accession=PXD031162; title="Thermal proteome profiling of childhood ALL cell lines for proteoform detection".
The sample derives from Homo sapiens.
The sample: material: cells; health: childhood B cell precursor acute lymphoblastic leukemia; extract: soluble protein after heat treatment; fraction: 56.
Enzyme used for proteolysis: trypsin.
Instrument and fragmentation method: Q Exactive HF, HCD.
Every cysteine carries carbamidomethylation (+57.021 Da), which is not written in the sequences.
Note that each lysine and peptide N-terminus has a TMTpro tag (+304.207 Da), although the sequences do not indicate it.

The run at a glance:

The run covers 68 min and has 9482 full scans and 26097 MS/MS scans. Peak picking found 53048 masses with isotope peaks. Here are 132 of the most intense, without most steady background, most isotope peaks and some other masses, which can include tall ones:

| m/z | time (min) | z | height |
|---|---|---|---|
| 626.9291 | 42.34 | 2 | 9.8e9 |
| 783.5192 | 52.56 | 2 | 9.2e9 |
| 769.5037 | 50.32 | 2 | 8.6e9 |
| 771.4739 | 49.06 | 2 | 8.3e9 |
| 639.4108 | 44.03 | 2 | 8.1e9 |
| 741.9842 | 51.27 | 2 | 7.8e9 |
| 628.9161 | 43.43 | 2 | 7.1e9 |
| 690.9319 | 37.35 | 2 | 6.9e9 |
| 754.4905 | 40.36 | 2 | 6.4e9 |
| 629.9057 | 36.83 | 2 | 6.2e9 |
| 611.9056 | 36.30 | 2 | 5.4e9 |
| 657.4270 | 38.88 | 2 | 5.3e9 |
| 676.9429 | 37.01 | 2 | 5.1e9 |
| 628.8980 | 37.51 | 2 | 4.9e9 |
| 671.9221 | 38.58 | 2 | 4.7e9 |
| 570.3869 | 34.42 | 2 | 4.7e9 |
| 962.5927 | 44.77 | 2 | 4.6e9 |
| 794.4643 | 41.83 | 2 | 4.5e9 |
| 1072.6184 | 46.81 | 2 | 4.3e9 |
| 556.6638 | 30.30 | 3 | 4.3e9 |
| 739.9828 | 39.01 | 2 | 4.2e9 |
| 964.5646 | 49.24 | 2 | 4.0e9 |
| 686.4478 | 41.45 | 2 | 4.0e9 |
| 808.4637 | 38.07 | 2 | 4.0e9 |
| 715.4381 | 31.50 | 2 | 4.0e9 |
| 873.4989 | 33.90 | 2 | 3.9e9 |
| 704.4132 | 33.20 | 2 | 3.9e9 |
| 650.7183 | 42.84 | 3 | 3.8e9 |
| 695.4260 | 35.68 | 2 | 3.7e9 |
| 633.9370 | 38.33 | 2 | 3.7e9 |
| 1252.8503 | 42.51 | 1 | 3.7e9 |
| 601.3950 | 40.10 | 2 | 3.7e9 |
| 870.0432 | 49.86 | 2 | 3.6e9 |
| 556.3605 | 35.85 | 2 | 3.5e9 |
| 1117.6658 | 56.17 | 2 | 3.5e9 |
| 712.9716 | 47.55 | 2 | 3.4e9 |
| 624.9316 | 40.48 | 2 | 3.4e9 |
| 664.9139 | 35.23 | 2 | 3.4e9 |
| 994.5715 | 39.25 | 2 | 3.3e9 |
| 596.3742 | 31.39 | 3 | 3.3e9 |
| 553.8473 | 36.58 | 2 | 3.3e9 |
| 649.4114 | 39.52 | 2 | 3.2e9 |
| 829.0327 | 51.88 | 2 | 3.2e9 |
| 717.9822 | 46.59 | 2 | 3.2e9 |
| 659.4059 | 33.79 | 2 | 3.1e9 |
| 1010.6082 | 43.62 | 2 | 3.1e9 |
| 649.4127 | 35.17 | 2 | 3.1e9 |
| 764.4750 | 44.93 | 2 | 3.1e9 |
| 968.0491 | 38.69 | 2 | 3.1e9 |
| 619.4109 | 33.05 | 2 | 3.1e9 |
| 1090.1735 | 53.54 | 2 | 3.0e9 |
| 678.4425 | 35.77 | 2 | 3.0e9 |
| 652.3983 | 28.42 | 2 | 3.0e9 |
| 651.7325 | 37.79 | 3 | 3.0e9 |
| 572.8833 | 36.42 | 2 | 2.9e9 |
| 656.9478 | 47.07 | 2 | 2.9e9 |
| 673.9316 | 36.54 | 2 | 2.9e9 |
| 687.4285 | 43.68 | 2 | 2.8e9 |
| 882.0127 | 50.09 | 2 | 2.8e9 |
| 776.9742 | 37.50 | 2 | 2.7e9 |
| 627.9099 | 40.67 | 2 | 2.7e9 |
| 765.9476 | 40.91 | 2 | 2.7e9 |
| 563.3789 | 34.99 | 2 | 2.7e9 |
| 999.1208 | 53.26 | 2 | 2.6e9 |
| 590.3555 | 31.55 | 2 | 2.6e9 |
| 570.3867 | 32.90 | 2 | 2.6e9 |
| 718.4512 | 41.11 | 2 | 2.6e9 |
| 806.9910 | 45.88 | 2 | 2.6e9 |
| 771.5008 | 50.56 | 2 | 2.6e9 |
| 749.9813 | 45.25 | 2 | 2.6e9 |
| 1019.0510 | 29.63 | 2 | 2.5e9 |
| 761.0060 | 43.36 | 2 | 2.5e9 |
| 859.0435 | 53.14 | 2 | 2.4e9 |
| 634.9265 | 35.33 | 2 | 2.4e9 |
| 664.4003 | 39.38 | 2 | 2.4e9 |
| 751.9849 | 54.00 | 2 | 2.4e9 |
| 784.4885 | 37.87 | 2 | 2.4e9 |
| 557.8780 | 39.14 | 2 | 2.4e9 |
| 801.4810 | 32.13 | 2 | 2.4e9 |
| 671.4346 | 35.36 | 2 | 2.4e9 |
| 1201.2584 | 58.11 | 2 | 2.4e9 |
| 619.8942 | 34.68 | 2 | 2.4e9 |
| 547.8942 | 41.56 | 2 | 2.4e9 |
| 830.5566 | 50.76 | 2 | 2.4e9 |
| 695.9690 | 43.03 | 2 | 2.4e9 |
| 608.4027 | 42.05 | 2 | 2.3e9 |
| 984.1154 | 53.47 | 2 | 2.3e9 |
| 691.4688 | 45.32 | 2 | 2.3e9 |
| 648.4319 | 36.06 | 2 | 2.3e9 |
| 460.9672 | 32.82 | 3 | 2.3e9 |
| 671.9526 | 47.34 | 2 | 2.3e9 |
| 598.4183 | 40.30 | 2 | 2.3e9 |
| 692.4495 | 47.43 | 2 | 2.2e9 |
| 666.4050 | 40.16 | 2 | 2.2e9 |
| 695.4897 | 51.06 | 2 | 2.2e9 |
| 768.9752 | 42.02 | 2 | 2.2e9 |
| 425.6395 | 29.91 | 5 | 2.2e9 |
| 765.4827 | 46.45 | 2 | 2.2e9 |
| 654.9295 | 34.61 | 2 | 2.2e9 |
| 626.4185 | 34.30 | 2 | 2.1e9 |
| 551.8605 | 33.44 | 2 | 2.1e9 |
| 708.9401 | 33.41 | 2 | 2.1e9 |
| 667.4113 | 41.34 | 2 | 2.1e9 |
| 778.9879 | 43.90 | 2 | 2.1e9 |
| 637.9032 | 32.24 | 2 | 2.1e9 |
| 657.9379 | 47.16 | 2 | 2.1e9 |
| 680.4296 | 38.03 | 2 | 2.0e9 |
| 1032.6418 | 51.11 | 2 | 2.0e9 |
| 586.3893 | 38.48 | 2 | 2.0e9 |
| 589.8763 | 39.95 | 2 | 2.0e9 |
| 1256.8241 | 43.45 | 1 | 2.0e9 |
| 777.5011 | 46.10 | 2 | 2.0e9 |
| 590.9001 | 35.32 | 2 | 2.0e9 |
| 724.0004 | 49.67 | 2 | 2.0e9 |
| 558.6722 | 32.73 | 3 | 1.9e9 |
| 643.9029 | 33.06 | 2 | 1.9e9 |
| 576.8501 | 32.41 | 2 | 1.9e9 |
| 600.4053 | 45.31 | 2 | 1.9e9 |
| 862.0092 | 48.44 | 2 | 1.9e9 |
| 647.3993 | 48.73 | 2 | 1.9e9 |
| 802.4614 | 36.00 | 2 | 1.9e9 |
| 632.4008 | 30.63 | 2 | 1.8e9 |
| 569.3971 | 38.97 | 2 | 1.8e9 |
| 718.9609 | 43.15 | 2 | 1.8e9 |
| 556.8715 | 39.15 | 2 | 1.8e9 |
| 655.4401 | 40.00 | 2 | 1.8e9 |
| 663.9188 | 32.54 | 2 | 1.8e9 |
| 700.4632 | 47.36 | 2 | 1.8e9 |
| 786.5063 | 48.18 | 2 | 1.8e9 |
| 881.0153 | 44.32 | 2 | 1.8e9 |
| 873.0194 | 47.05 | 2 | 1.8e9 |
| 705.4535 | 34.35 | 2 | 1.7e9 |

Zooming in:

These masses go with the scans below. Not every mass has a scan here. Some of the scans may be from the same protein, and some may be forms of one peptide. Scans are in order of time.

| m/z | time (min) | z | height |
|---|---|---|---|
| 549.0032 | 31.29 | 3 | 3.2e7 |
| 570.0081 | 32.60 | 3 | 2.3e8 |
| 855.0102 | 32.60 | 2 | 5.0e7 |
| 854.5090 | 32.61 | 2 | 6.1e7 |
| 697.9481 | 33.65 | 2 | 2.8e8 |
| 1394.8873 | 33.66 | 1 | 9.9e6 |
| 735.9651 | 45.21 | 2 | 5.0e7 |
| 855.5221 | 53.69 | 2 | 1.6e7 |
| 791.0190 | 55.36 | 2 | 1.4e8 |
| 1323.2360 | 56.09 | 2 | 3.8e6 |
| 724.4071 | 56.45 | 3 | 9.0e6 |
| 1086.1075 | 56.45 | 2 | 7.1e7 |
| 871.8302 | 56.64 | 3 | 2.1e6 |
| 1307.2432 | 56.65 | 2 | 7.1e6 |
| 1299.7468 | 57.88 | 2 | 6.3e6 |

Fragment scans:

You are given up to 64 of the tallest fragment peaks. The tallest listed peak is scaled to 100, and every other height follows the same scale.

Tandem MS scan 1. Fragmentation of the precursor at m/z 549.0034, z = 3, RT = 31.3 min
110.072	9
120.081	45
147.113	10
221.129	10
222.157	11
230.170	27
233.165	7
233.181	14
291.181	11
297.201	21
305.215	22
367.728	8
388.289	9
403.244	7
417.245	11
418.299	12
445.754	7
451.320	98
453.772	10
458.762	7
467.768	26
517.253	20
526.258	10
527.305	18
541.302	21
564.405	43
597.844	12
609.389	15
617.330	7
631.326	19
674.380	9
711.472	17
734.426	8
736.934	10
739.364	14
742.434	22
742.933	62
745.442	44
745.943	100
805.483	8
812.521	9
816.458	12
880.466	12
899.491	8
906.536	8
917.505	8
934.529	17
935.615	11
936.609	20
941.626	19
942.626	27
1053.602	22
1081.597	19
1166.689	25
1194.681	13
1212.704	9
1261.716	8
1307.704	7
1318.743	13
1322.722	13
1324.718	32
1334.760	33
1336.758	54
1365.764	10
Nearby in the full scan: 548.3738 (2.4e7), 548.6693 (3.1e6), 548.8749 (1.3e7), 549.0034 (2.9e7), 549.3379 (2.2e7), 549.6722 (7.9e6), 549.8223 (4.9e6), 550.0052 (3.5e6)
Assignment: RETAATFLK (confident)
Source protein: Nuclear protein localization protein 4 homolog (NPLOC4, Q8TAT6)
Identified fragments: [(451.32, "y(1)"), (564.41, "y(2)"), (711.47, "y(3)"), (812.52, "y(4)"), (417.25, "b(5)^2+"), (934.53, "b(6)"), (467.77, "b(6)^2+"), (1081.60, "b(7)"), (541.30, "b(7)^2+"), (1194.68, "b(8)"), (597.84, "b(8)^2+"), (674.38, "b(3)-17"), (816.46, "b(5)-17"), (917.51, "b(6)-17"), (458.76, "b(6)-18^2+"), (906.54, "a(6)"), (1053.60, "a(7)"), (1166.69, "a(8)"), (120.08, "immonium F"), (305.22, "whole tag")]

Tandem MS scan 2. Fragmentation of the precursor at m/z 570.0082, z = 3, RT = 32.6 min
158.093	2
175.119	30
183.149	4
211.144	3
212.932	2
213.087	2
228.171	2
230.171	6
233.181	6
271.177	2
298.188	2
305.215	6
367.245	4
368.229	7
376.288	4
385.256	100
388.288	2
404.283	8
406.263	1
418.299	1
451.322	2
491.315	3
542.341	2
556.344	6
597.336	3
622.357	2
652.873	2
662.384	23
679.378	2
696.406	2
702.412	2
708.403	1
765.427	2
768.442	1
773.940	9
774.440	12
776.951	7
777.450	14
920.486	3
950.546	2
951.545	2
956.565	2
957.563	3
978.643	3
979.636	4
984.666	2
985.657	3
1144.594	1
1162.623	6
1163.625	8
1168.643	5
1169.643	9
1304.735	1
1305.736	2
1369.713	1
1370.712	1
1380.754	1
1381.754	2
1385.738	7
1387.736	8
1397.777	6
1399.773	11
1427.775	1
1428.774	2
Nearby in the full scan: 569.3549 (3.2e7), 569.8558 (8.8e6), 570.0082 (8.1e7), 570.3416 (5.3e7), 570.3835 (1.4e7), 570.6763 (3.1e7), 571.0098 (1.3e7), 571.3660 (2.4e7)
Assignment: VSMGKPDPLR (confident)
Source protein: Ribonuclease H2 subunit C (RNASEH2C, Q8TDP1)
Identified fragments: [(175.12, "y(1)"), (385.26, "y(3)"), (597.34, "y(5)"), (1304.74, "y(9)"), (652.87, "y(9)^2+"), (404.28, "b(1)"), (491.32, "b(2)"), (622.36, "b(3)"), (679.38, "b(4)"), (556.34, "b(5)^2+"), (662.38, "b(7)^2+"), (158.09, "y(1)-17"), (271.18, "y(2)-17"), (367.25, "y(3)-18"), (368.23, "y(3)-17"), (376.29, "a(1)"), (183.15, "internal PL-28"), (211.14, "internal PL"), (213.09, "internal PD"), (702.41, "internal GKPD"), (708.40, "internal SMGK"), (305.22, "whole tag"), (1305.74, "y(9) iso1")]

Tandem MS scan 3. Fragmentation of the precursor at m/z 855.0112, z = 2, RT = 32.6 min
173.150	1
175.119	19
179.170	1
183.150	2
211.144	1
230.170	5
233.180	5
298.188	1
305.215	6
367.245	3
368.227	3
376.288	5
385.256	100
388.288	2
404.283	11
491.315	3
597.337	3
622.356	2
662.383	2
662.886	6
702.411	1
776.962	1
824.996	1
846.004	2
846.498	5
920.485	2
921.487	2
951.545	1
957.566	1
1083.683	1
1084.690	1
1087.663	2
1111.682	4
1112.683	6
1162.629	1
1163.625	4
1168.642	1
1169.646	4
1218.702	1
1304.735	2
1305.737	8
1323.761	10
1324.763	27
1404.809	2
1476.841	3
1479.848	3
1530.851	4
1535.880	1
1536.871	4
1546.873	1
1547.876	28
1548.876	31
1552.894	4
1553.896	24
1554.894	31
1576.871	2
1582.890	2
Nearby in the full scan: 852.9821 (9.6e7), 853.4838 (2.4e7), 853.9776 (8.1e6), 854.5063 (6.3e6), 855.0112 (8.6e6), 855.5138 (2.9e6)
Assignment: VSMGKPDPLR with an M+1 precursor (confident)
Source protein: Ribonuclease H2 subunit C (RNASEH2C, Q8TDP1)
Identified fragments: [(175.12, "y(1)"), (385.26, "y(3)"), (597.34, "y(5)"), (1304.74, "y(9)"), (404.28, "b(1)"), (491.32, "b(2)"), (622.36, "b(3)"), (1111.68, "b(5)"), (1323.76, "b(7)"), (662.38, "b(7)^2+"), (367.25, "y(3)-18"), (368.23, "y(3)-17"), (376.29, "a(1)"), (1083.68, "a(5)"), (183.15, "internal PL-28"), (211.14, "internal PL"), (702.41, "internal GKPD"), (305.22, "whole tag"), (662.89, "b(7)^2+ iso1"), (1084.69, "a(5) iso1"), (1112.68, "b(5) iso1"), (1305.74, "y(9) iso1"), (1324.76, "b(7) iso1")]

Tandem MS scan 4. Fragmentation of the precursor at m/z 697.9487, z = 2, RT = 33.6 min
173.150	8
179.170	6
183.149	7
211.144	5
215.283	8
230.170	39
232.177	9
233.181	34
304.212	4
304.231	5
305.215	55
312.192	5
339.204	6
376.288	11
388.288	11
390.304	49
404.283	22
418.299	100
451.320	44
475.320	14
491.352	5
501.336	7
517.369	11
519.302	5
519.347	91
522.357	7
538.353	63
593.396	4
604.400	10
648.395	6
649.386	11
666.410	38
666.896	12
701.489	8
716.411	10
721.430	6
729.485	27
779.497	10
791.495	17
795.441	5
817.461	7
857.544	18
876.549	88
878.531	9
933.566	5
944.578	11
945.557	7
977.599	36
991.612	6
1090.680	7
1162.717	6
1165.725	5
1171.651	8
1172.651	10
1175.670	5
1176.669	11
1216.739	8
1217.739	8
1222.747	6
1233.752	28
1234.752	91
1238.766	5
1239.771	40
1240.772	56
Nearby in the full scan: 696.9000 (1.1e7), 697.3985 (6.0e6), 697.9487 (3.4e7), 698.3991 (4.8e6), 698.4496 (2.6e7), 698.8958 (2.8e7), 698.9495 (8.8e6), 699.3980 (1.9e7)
Assignment: ITPIQSK (probable)
Source protein: Adenylate kinase 4, mitochondrial (AK4, P27144)
Identified fragments: [(451.32, "y(1)"), (538.35, "y(2)"), (666.41, "y(3)"), (779.50, "y(4)"), (876.55, "y(5)"), (977.60, "y(6)"), (418.30, "b(1)"), (519.35, "b(2)"), (729.49, "b(4)"), (857.54, "b(5)"), (944.58, "b(6)"), (648.40, "y(3)-18"), (649.39, "y(3)-17"), (501.34, "b(2)-18"), (390.30, "a(1)"), (491.35, "a(2)"), (701.49, "a(4)"), (183.15, "internal PI-28"), (211.14, "internal PI"), (312.19, "internal TPI"), (339.20, "internal PIQ"), (305.22, "whole tag")]

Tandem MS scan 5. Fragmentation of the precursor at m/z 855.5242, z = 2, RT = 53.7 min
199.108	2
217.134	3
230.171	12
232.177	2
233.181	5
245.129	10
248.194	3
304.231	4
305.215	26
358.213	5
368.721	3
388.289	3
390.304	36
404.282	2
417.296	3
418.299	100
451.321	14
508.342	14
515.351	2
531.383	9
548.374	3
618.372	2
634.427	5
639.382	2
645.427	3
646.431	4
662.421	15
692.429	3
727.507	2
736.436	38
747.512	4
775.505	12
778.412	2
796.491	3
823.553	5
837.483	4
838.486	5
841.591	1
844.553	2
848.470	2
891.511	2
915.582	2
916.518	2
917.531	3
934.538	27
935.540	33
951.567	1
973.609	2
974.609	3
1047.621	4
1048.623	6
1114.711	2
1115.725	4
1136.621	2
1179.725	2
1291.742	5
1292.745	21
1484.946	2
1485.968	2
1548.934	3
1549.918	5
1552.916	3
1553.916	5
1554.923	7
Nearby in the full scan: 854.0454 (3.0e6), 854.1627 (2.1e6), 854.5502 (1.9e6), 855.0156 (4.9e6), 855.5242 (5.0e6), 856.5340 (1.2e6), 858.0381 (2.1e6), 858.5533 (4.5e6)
Assignment: LPFLPTPMGK with an M+1 precursor (confident)
Source protein: 2-hydroxyacyl-CoA lyase 1 (HACL1, Q9UJ83)
Identified fragments: [(451.32, "y(1)"), (508.34, "y(2)"), (639.38, "y(3)"), (736.44, "y(4)"), (837.48, "y(5)"), (934.54, "y(6)"), (1047.62, "y(7)"), (1291.74, "y(9)"), (418.30, "b(1)"), (515.35, "b(2)"), (662.42, "b(3)"), (775.51, "b(4)"), (973.61, "b(6)"), (916.52, "y(6)-18"), (390.30, "a(1)"), (634.43, "a(3)"), (747.51, "a(4)"), (199.11, "internal PT"), (217.13, "internal PF-28"), (245.13, "internal PF"), (358.21, "internal PFL"), (305.22, "whole tag"), (838.49, "y(5) iso1"), (935.54, "y(6) iso1"), (974.61, "b(6) iso1"), (1048.62, "y(7) iso1"), (1292.75, "y(9) iso1")]

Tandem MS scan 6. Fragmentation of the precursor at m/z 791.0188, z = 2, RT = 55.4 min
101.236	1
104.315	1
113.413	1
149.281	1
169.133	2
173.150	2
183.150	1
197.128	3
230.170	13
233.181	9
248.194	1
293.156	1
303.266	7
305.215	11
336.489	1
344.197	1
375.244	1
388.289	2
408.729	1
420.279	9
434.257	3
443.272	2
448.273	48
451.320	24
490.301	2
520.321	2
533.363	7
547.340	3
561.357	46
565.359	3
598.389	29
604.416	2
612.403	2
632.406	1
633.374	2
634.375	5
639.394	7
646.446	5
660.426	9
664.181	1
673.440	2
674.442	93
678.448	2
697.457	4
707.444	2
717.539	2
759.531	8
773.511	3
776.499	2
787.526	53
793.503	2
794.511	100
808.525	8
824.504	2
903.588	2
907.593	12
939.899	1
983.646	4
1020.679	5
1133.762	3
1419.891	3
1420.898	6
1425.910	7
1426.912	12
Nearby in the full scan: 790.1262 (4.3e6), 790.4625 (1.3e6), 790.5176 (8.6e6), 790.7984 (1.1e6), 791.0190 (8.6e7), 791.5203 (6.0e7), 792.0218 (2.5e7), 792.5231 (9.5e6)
Assignment: E[Methyl]ILIPVFK (probable)
Source protein: ATP-citrate synthase (ACLY, P53396)
Identified fragments: [(451.32, "y(1)"), (598.39, "y(2)"), (697.46, "y(3)"), (794.51, "y(4)"), (907.59, "y(5)"), (1020.68, "y(6)"), (1133.76, "y(7)"), (448.27, "b(1)"), (561.36, "b(2)"), (674.44, "b(3)"), (787.53, "b(4)"), (983.65, "b(6)"), (776.50, "y(4)-18"), (420.28, "a(1)"), (533.36, "a(2)"), (646.45, "a(3)"), (759.53, "a(4)"), (169.13, "internal PV-28"), (197.13, "internal PV"), (344.20, "internal PVF"), (305.22, "whole tag")]

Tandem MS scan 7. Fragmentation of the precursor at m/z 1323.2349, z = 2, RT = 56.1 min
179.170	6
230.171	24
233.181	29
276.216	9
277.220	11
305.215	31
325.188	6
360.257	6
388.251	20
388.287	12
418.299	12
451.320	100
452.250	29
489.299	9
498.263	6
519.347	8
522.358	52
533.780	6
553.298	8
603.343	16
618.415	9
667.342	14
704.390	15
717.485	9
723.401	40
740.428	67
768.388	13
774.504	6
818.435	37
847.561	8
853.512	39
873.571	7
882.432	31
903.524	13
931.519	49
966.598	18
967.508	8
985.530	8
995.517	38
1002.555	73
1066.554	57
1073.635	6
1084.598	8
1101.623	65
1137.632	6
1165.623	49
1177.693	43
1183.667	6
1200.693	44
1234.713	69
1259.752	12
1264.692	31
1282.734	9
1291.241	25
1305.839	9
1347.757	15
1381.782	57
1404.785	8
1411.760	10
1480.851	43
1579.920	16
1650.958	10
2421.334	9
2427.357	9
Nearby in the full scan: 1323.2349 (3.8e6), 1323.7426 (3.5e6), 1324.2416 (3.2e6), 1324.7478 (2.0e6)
Assignment: M[Oxidation]TNTNLAVVFGPNLLW[Dioxidation]AK (probable)
Source protein: Rho GTPase-activating protein 1 (ARHGAP1, Q07960)
Identified fragments: [(451.32, "y(1)"), (522.36, "y(2)"), (740.43, "y(3)"), (853.51, "y(4)"), (966.60, "y(5)"), (1177.69, "y(7)"), (1234.71, "y(8)"), (1381.78, "y(9)"), (1480.85, "y(10)"), (1579.92, "y(11)"), (1650.96, "y(12)"), (452.25, "b(1)"), (553.30, "b(2)"), (667.34, "b(3)"), (768.39, "b(4)"), (882.43, "b(5)"), (995.52, "b(6)"), (1066.55, "b(7)"), (1165.62, "b(8)"), (1264.69, "b(9)"), (1411.76, "b(10)"), (723.40, "y(3)-17"), (489.30, "b(2)-64"), (603.34, "b(3)-64"), (704.39, "b(4)-64"), (818.44, "b(5)-64"), (931.52, "b(6)-64"), (1002.56, "b(7)-64"), (1101.62, "b(8)-64"), (1200.69, "b(9)-64"), (1347.76, "b(10)-64"), (1404.79, "b(11)-64"), (1137.63, "a(8)"), (1291.24, "parent-64^2+"), (325.19, "internal PNL"), (305.22, "whole tag")]

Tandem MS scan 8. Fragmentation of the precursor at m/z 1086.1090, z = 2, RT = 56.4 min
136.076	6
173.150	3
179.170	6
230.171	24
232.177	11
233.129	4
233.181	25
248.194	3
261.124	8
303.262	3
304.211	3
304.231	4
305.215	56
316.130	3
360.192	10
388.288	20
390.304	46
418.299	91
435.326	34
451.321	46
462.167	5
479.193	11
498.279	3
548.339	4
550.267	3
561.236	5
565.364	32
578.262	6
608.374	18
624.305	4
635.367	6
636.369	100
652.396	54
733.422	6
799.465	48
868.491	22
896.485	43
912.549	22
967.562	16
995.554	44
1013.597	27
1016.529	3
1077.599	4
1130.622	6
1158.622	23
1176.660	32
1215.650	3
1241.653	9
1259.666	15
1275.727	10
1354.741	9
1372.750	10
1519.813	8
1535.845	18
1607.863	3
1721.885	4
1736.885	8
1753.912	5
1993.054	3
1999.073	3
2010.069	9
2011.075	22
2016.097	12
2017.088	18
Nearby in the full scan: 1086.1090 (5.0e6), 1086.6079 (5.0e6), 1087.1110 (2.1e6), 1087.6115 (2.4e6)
Assignment: IW[Dioxidation]PYVYTLFSNK (probable)
Source protein: Adenylate kinase 4, mitochondrial (AK4, P27144)
Identified fragments: [(451.32, "y(1)"), (565.36, "y(2)"), (652.40, "y(3)"), (799.47, "y(4)"), (912.55, "y(5)"), (1013.60, "y(6)"), (1176.66, "y(7)"), (1275.73, "y(8)"), (1535.85, "y(10)"), (1753.91, "y(11)"), (418.30, "b(1)"), (636.37, "b(2)"), (733.42, "b(3)"), (896.49, "b(4)"), (995.55, "b(5)"), (1158.62, "b(6)"), (1259.67, "b(7)"), (1372.75, "b(8)"), (1519.81, "b(9)"), (548.34, "y(2)-17"), (635.37, "y(3)-17"), (1736.89, "y(11)-17"), (1241.65, "b(7)-18"), (1354.74, "b(8)-18"), (390.30, "a(1)"), (608.37, "a(2)"), (868.49, "a(4)"), (967.56, "a(5)"), (1130.62, "a(6)"), (1077.60, "parent-17^2+"), (233.13, "internal PY-28"), (261.12, "internal PY"), (316.13, "internal W[Dioxidation]P"), (360.19, "internal PYV"), (479.19, "internal W[Dioxidation]PY"), (578.26, "internal W[Dioxidation]PYV"), (624.31, "internal PYVYT"), (136.08, "immonium Y"), (305.22, "whole tag")]

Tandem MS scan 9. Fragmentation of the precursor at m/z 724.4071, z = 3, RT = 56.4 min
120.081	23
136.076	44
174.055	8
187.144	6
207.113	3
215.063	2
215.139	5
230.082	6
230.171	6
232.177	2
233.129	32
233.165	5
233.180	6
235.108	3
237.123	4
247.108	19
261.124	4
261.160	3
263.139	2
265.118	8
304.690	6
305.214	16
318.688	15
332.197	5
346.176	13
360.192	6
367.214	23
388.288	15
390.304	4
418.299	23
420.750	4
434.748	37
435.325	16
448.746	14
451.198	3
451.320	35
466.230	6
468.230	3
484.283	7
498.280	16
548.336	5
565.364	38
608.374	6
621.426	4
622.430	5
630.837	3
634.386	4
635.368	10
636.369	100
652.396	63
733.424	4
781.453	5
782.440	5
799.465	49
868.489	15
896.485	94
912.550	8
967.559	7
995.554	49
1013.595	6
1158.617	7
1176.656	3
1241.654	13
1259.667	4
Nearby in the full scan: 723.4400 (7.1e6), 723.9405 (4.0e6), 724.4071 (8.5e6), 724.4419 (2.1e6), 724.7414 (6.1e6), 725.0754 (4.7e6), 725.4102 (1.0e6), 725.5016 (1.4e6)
Same neutral mass as scan 8, at another charge and at about the same time. The peaks in common include that scan's b(7), y(1), y(2), y(3), y(4), y(5), y(6) and y(7).
Assignment: IW[Dioxidation]PYVYTLFSNK (probable)
Source protein: Adenylate kinase 4, mitochondrial (AK4, P27144)
Identified fragments: [(451.32, "y(1)"), (565.36, "y(2)"), (652.40, "y(3)"), (799.47, "y(4)"), (912.55, "y(5)"), (1013.60, "y(6)"), (1176.66, "y(7)"), (418.30, "b(1)"), (636.37, "b(2)"), (733.42, "b(3)"), (896.49, "b(4)"), (995.55, "b(5)"), (1158.62, "b(6)"), (1259.67, "b(7)"), (548.34, "y(2)-17"), (634.39, "y(3)-18"), (635.37, "y(3)-17"), (781.45, "y(4)-18"), (782.44, "y(4)-17"), (1241.65, "b(7)-18"), (390.30, "a(1)"), (608.37, "a(2)"), (868.49, "a(4)"), (967.56, "a(5)"), (187.14, "internal TL-28"), (207.11, "internal FS-28"), (215.14, "internal TL"), (233.13, "internal PY-28"), (233.17, "internal LF-28"), (235.11, "internal FS"), (237.12, "internal YT-28"), (247.11, "internal YT-18"), (261.12, "internal PY"), (261.16, "internal LF"), (263.14, "internal YV"), (265.12, "internal YT"), (360.19, "internal PYV"), (120.08, "immonium F"), (136.08, "immonium Y"), (305.21, "whole tag")]

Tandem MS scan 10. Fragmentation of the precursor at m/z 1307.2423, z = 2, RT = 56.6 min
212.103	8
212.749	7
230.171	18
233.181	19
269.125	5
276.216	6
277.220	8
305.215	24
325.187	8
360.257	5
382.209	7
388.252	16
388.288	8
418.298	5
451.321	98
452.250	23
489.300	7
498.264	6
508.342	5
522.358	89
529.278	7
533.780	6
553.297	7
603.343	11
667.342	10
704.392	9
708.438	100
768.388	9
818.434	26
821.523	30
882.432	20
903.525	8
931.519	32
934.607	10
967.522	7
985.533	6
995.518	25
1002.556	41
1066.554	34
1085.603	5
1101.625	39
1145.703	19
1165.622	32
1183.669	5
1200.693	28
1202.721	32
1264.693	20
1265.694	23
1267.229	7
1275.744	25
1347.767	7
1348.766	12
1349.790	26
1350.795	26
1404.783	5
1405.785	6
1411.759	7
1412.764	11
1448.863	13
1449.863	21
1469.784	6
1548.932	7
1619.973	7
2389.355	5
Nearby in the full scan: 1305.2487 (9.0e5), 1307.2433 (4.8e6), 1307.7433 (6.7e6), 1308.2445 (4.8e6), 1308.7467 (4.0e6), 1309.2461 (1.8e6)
Relative to scan 7, the neutral mass is about 31.99 Da lighter. Shared peaks include scan 7's b(5), b(6), b(7), b(8), b(9), b(10), y(1) and y(2). Shifted by that mass: scan 7's y(3) to 708.44, y(4) to 821.52, y(5) to 934.61, y(7) to 1145.70, y(8) to 1202.72.
Assignment: M[Oxidation]TNTNLAVVFGPNLLWAK (confident)
Source protein: Rho GTPase-activating protein 1 (ARHGAP1, Q07960)
Identified fragments: [(451.32, "y(1)"), (522.36, "y(2)"), (708.44, "y(3)"), (821.52, "y(4)"), (934.61, "y(5)"), (1145.70, "y(7)"), (1202.72, "y(8)"), (1349.79, "y(9)"), (1448.86, "y(10)"), (452.25, "b(1)"), (553.30, "b(2)"), (667.34, "b(3)"), (768.39, "b(4)"), (882.43, "b(5)"), (995.52, "b(6)"), (1066.55, "b(7)"), (1165.62, "b(8)"), (1264.69, "b(9)"), (1411.76, "b(10)"), (489.30, "b(2)-64"), (603.34, "b(3)-64"), (704.39, "b(4)-64"), (818.43, "b(5)-64"), (931.52, "b(6)-64"), (1002.56, "b(7)-64"), (1101.63, "b(8)-64"), (1200.69, "b(9)-64"), (1347.77, "b(10)-64"), (1404.78, "b(11)-64"), (967.52, "a(6)"), (212.10, "internal PN"), (269.13, "internal GPN"), (325.19, "internal PNL"), (382.21, "internal GPNL"), (305.22, "whole tag"), (1265.69, "b(9) iso1"), (1350.80, "y(9) iso1"), (1405.79, "b(11)-64 iso1"), (1412.76, "b(10) iso1"), (1449.86, "y(10) iso1")]

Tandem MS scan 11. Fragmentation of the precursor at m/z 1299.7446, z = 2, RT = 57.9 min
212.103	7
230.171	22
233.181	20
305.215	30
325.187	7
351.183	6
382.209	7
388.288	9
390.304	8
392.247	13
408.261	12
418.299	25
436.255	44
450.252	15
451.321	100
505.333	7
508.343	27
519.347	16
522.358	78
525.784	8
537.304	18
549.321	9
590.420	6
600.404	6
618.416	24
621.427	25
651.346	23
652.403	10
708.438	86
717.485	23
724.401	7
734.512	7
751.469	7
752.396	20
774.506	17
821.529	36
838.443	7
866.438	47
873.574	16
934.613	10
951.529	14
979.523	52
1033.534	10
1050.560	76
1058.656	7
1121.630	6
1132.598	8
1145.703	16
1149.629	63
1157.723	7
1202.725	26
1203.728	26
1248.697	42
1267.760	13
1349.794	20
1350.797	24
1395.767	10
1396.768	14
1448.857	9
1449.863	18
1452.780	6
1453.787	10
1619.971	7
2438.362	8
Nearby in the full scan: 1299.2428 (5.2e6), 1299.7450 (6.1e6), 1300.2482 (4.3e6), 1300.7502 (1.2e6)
Assignment: MTNTNLAVVFGPNLLWAK with an M+1 precursor (confident)
Source protein: Rho GTPase-activating protein 1 (ARHGAP1, Q07960)
Identified fragments: [(451.32, "y(1)"), (522.36, "y(2)"), (708.44, "y(3)"), (821.53, "y(4)"), (934.61, "y(5)"), (1145.70, "y(7)"), (1202.73, "y(8)"), (1349.79, "y(9)"), (1448.86, "y(10)"), (436.26, "b(1)"), (537.30, "b(2)"), (651.35, "b(3)"), (752.40, "b(4)"), (866.44, "b(5)"), (979.52, "b(6)"), (1050.56, "b(7)"), (1149.63, "b(8)"), (1248.70, "b(9)"), (1395.77, "b(10)"), (1452.78, "b(11)"), (505.33, "y(2)-17"), (1033.53, "b(7)-17"), (1132.60, "b(8)-17"), (408.26, "a(1)"), (724.40, "a(4)"), (838.44, "a(5)"), (951.53, "a(6)"), (1121.63, "a(8)"), (212.10, "internal PN"), (325.19, "internal PNL"), (382.21, "internal GPNL"), (305.22, "whole tag"), (1203.73, "y(8) iso1"), (1350.80, "y(9) iso1"), (1396.77, "b(10) iso1"), (1449.86, "y(10) iso1"), (1453.79, "b(11) iso1")]

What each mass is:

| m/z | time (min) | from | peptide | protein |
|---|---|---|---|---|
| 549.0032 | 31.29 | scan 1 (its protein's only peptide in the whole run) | RETAATFLK | NPLOC4 (rests on one peptide) |
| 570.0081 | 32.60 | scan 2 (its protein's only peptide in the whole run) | VSMGKPDPLR | RNASEH2C (rests on one peptide) |
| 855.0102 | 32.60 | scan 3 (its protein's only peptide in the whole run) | VSMGKPDPLR with an M+1 precursor | RNASEH2C (rests on one peptide) |
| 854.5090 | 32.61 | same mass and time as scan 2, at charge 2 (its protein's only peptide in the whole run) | VSMGKPDPLR | RNASEH2C (rests on one peptide) |
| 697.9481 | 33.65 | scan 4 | ITPIQSK | AK4 |
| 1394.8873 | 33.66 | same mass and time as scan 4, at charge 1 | ITPIQSK | AK4 |
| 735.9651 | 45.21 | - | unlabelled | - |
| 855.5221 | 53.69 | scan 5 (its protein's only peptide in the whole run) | LPFLPTPMGK with an M+1 precursor | HACL1 (rests on one peptide) |
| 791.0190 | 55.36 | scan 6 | E[Methyl]ILIPVFK | ACLY |
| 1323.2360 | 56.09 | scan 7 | M[Oxidation]TNTNLAVVFGPNLLW[Dioxidation]AK | ARHGAP1 |
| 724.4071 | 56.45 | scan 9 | IW[Dioxidation]PYVYTLFSNK | AK4 |
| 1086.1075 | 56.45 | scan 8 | IW[Dioxidation]PYVYTLFSNK | AK4 |
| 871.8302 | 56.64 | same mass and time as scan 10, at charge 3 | M[Oxidation]TNTNLAVVFGPNLLWAK | ARHGAP1 |
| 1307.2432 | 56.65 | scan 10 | M[Oxidation]TNTNLAVVFGPNLLWAK | ARHGAP1 |
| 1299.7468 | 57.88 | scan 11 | MTNTNLAVVFGPNLLWAK with an M+1 precursor | ARHGAP1 |

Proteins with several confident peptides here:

- Scans 4, 8 and 9: 2 peptides of Adenylate kinase 4, mitochondrial (AK4, P27144). These scans cover residues 202-220 of its 223 residues.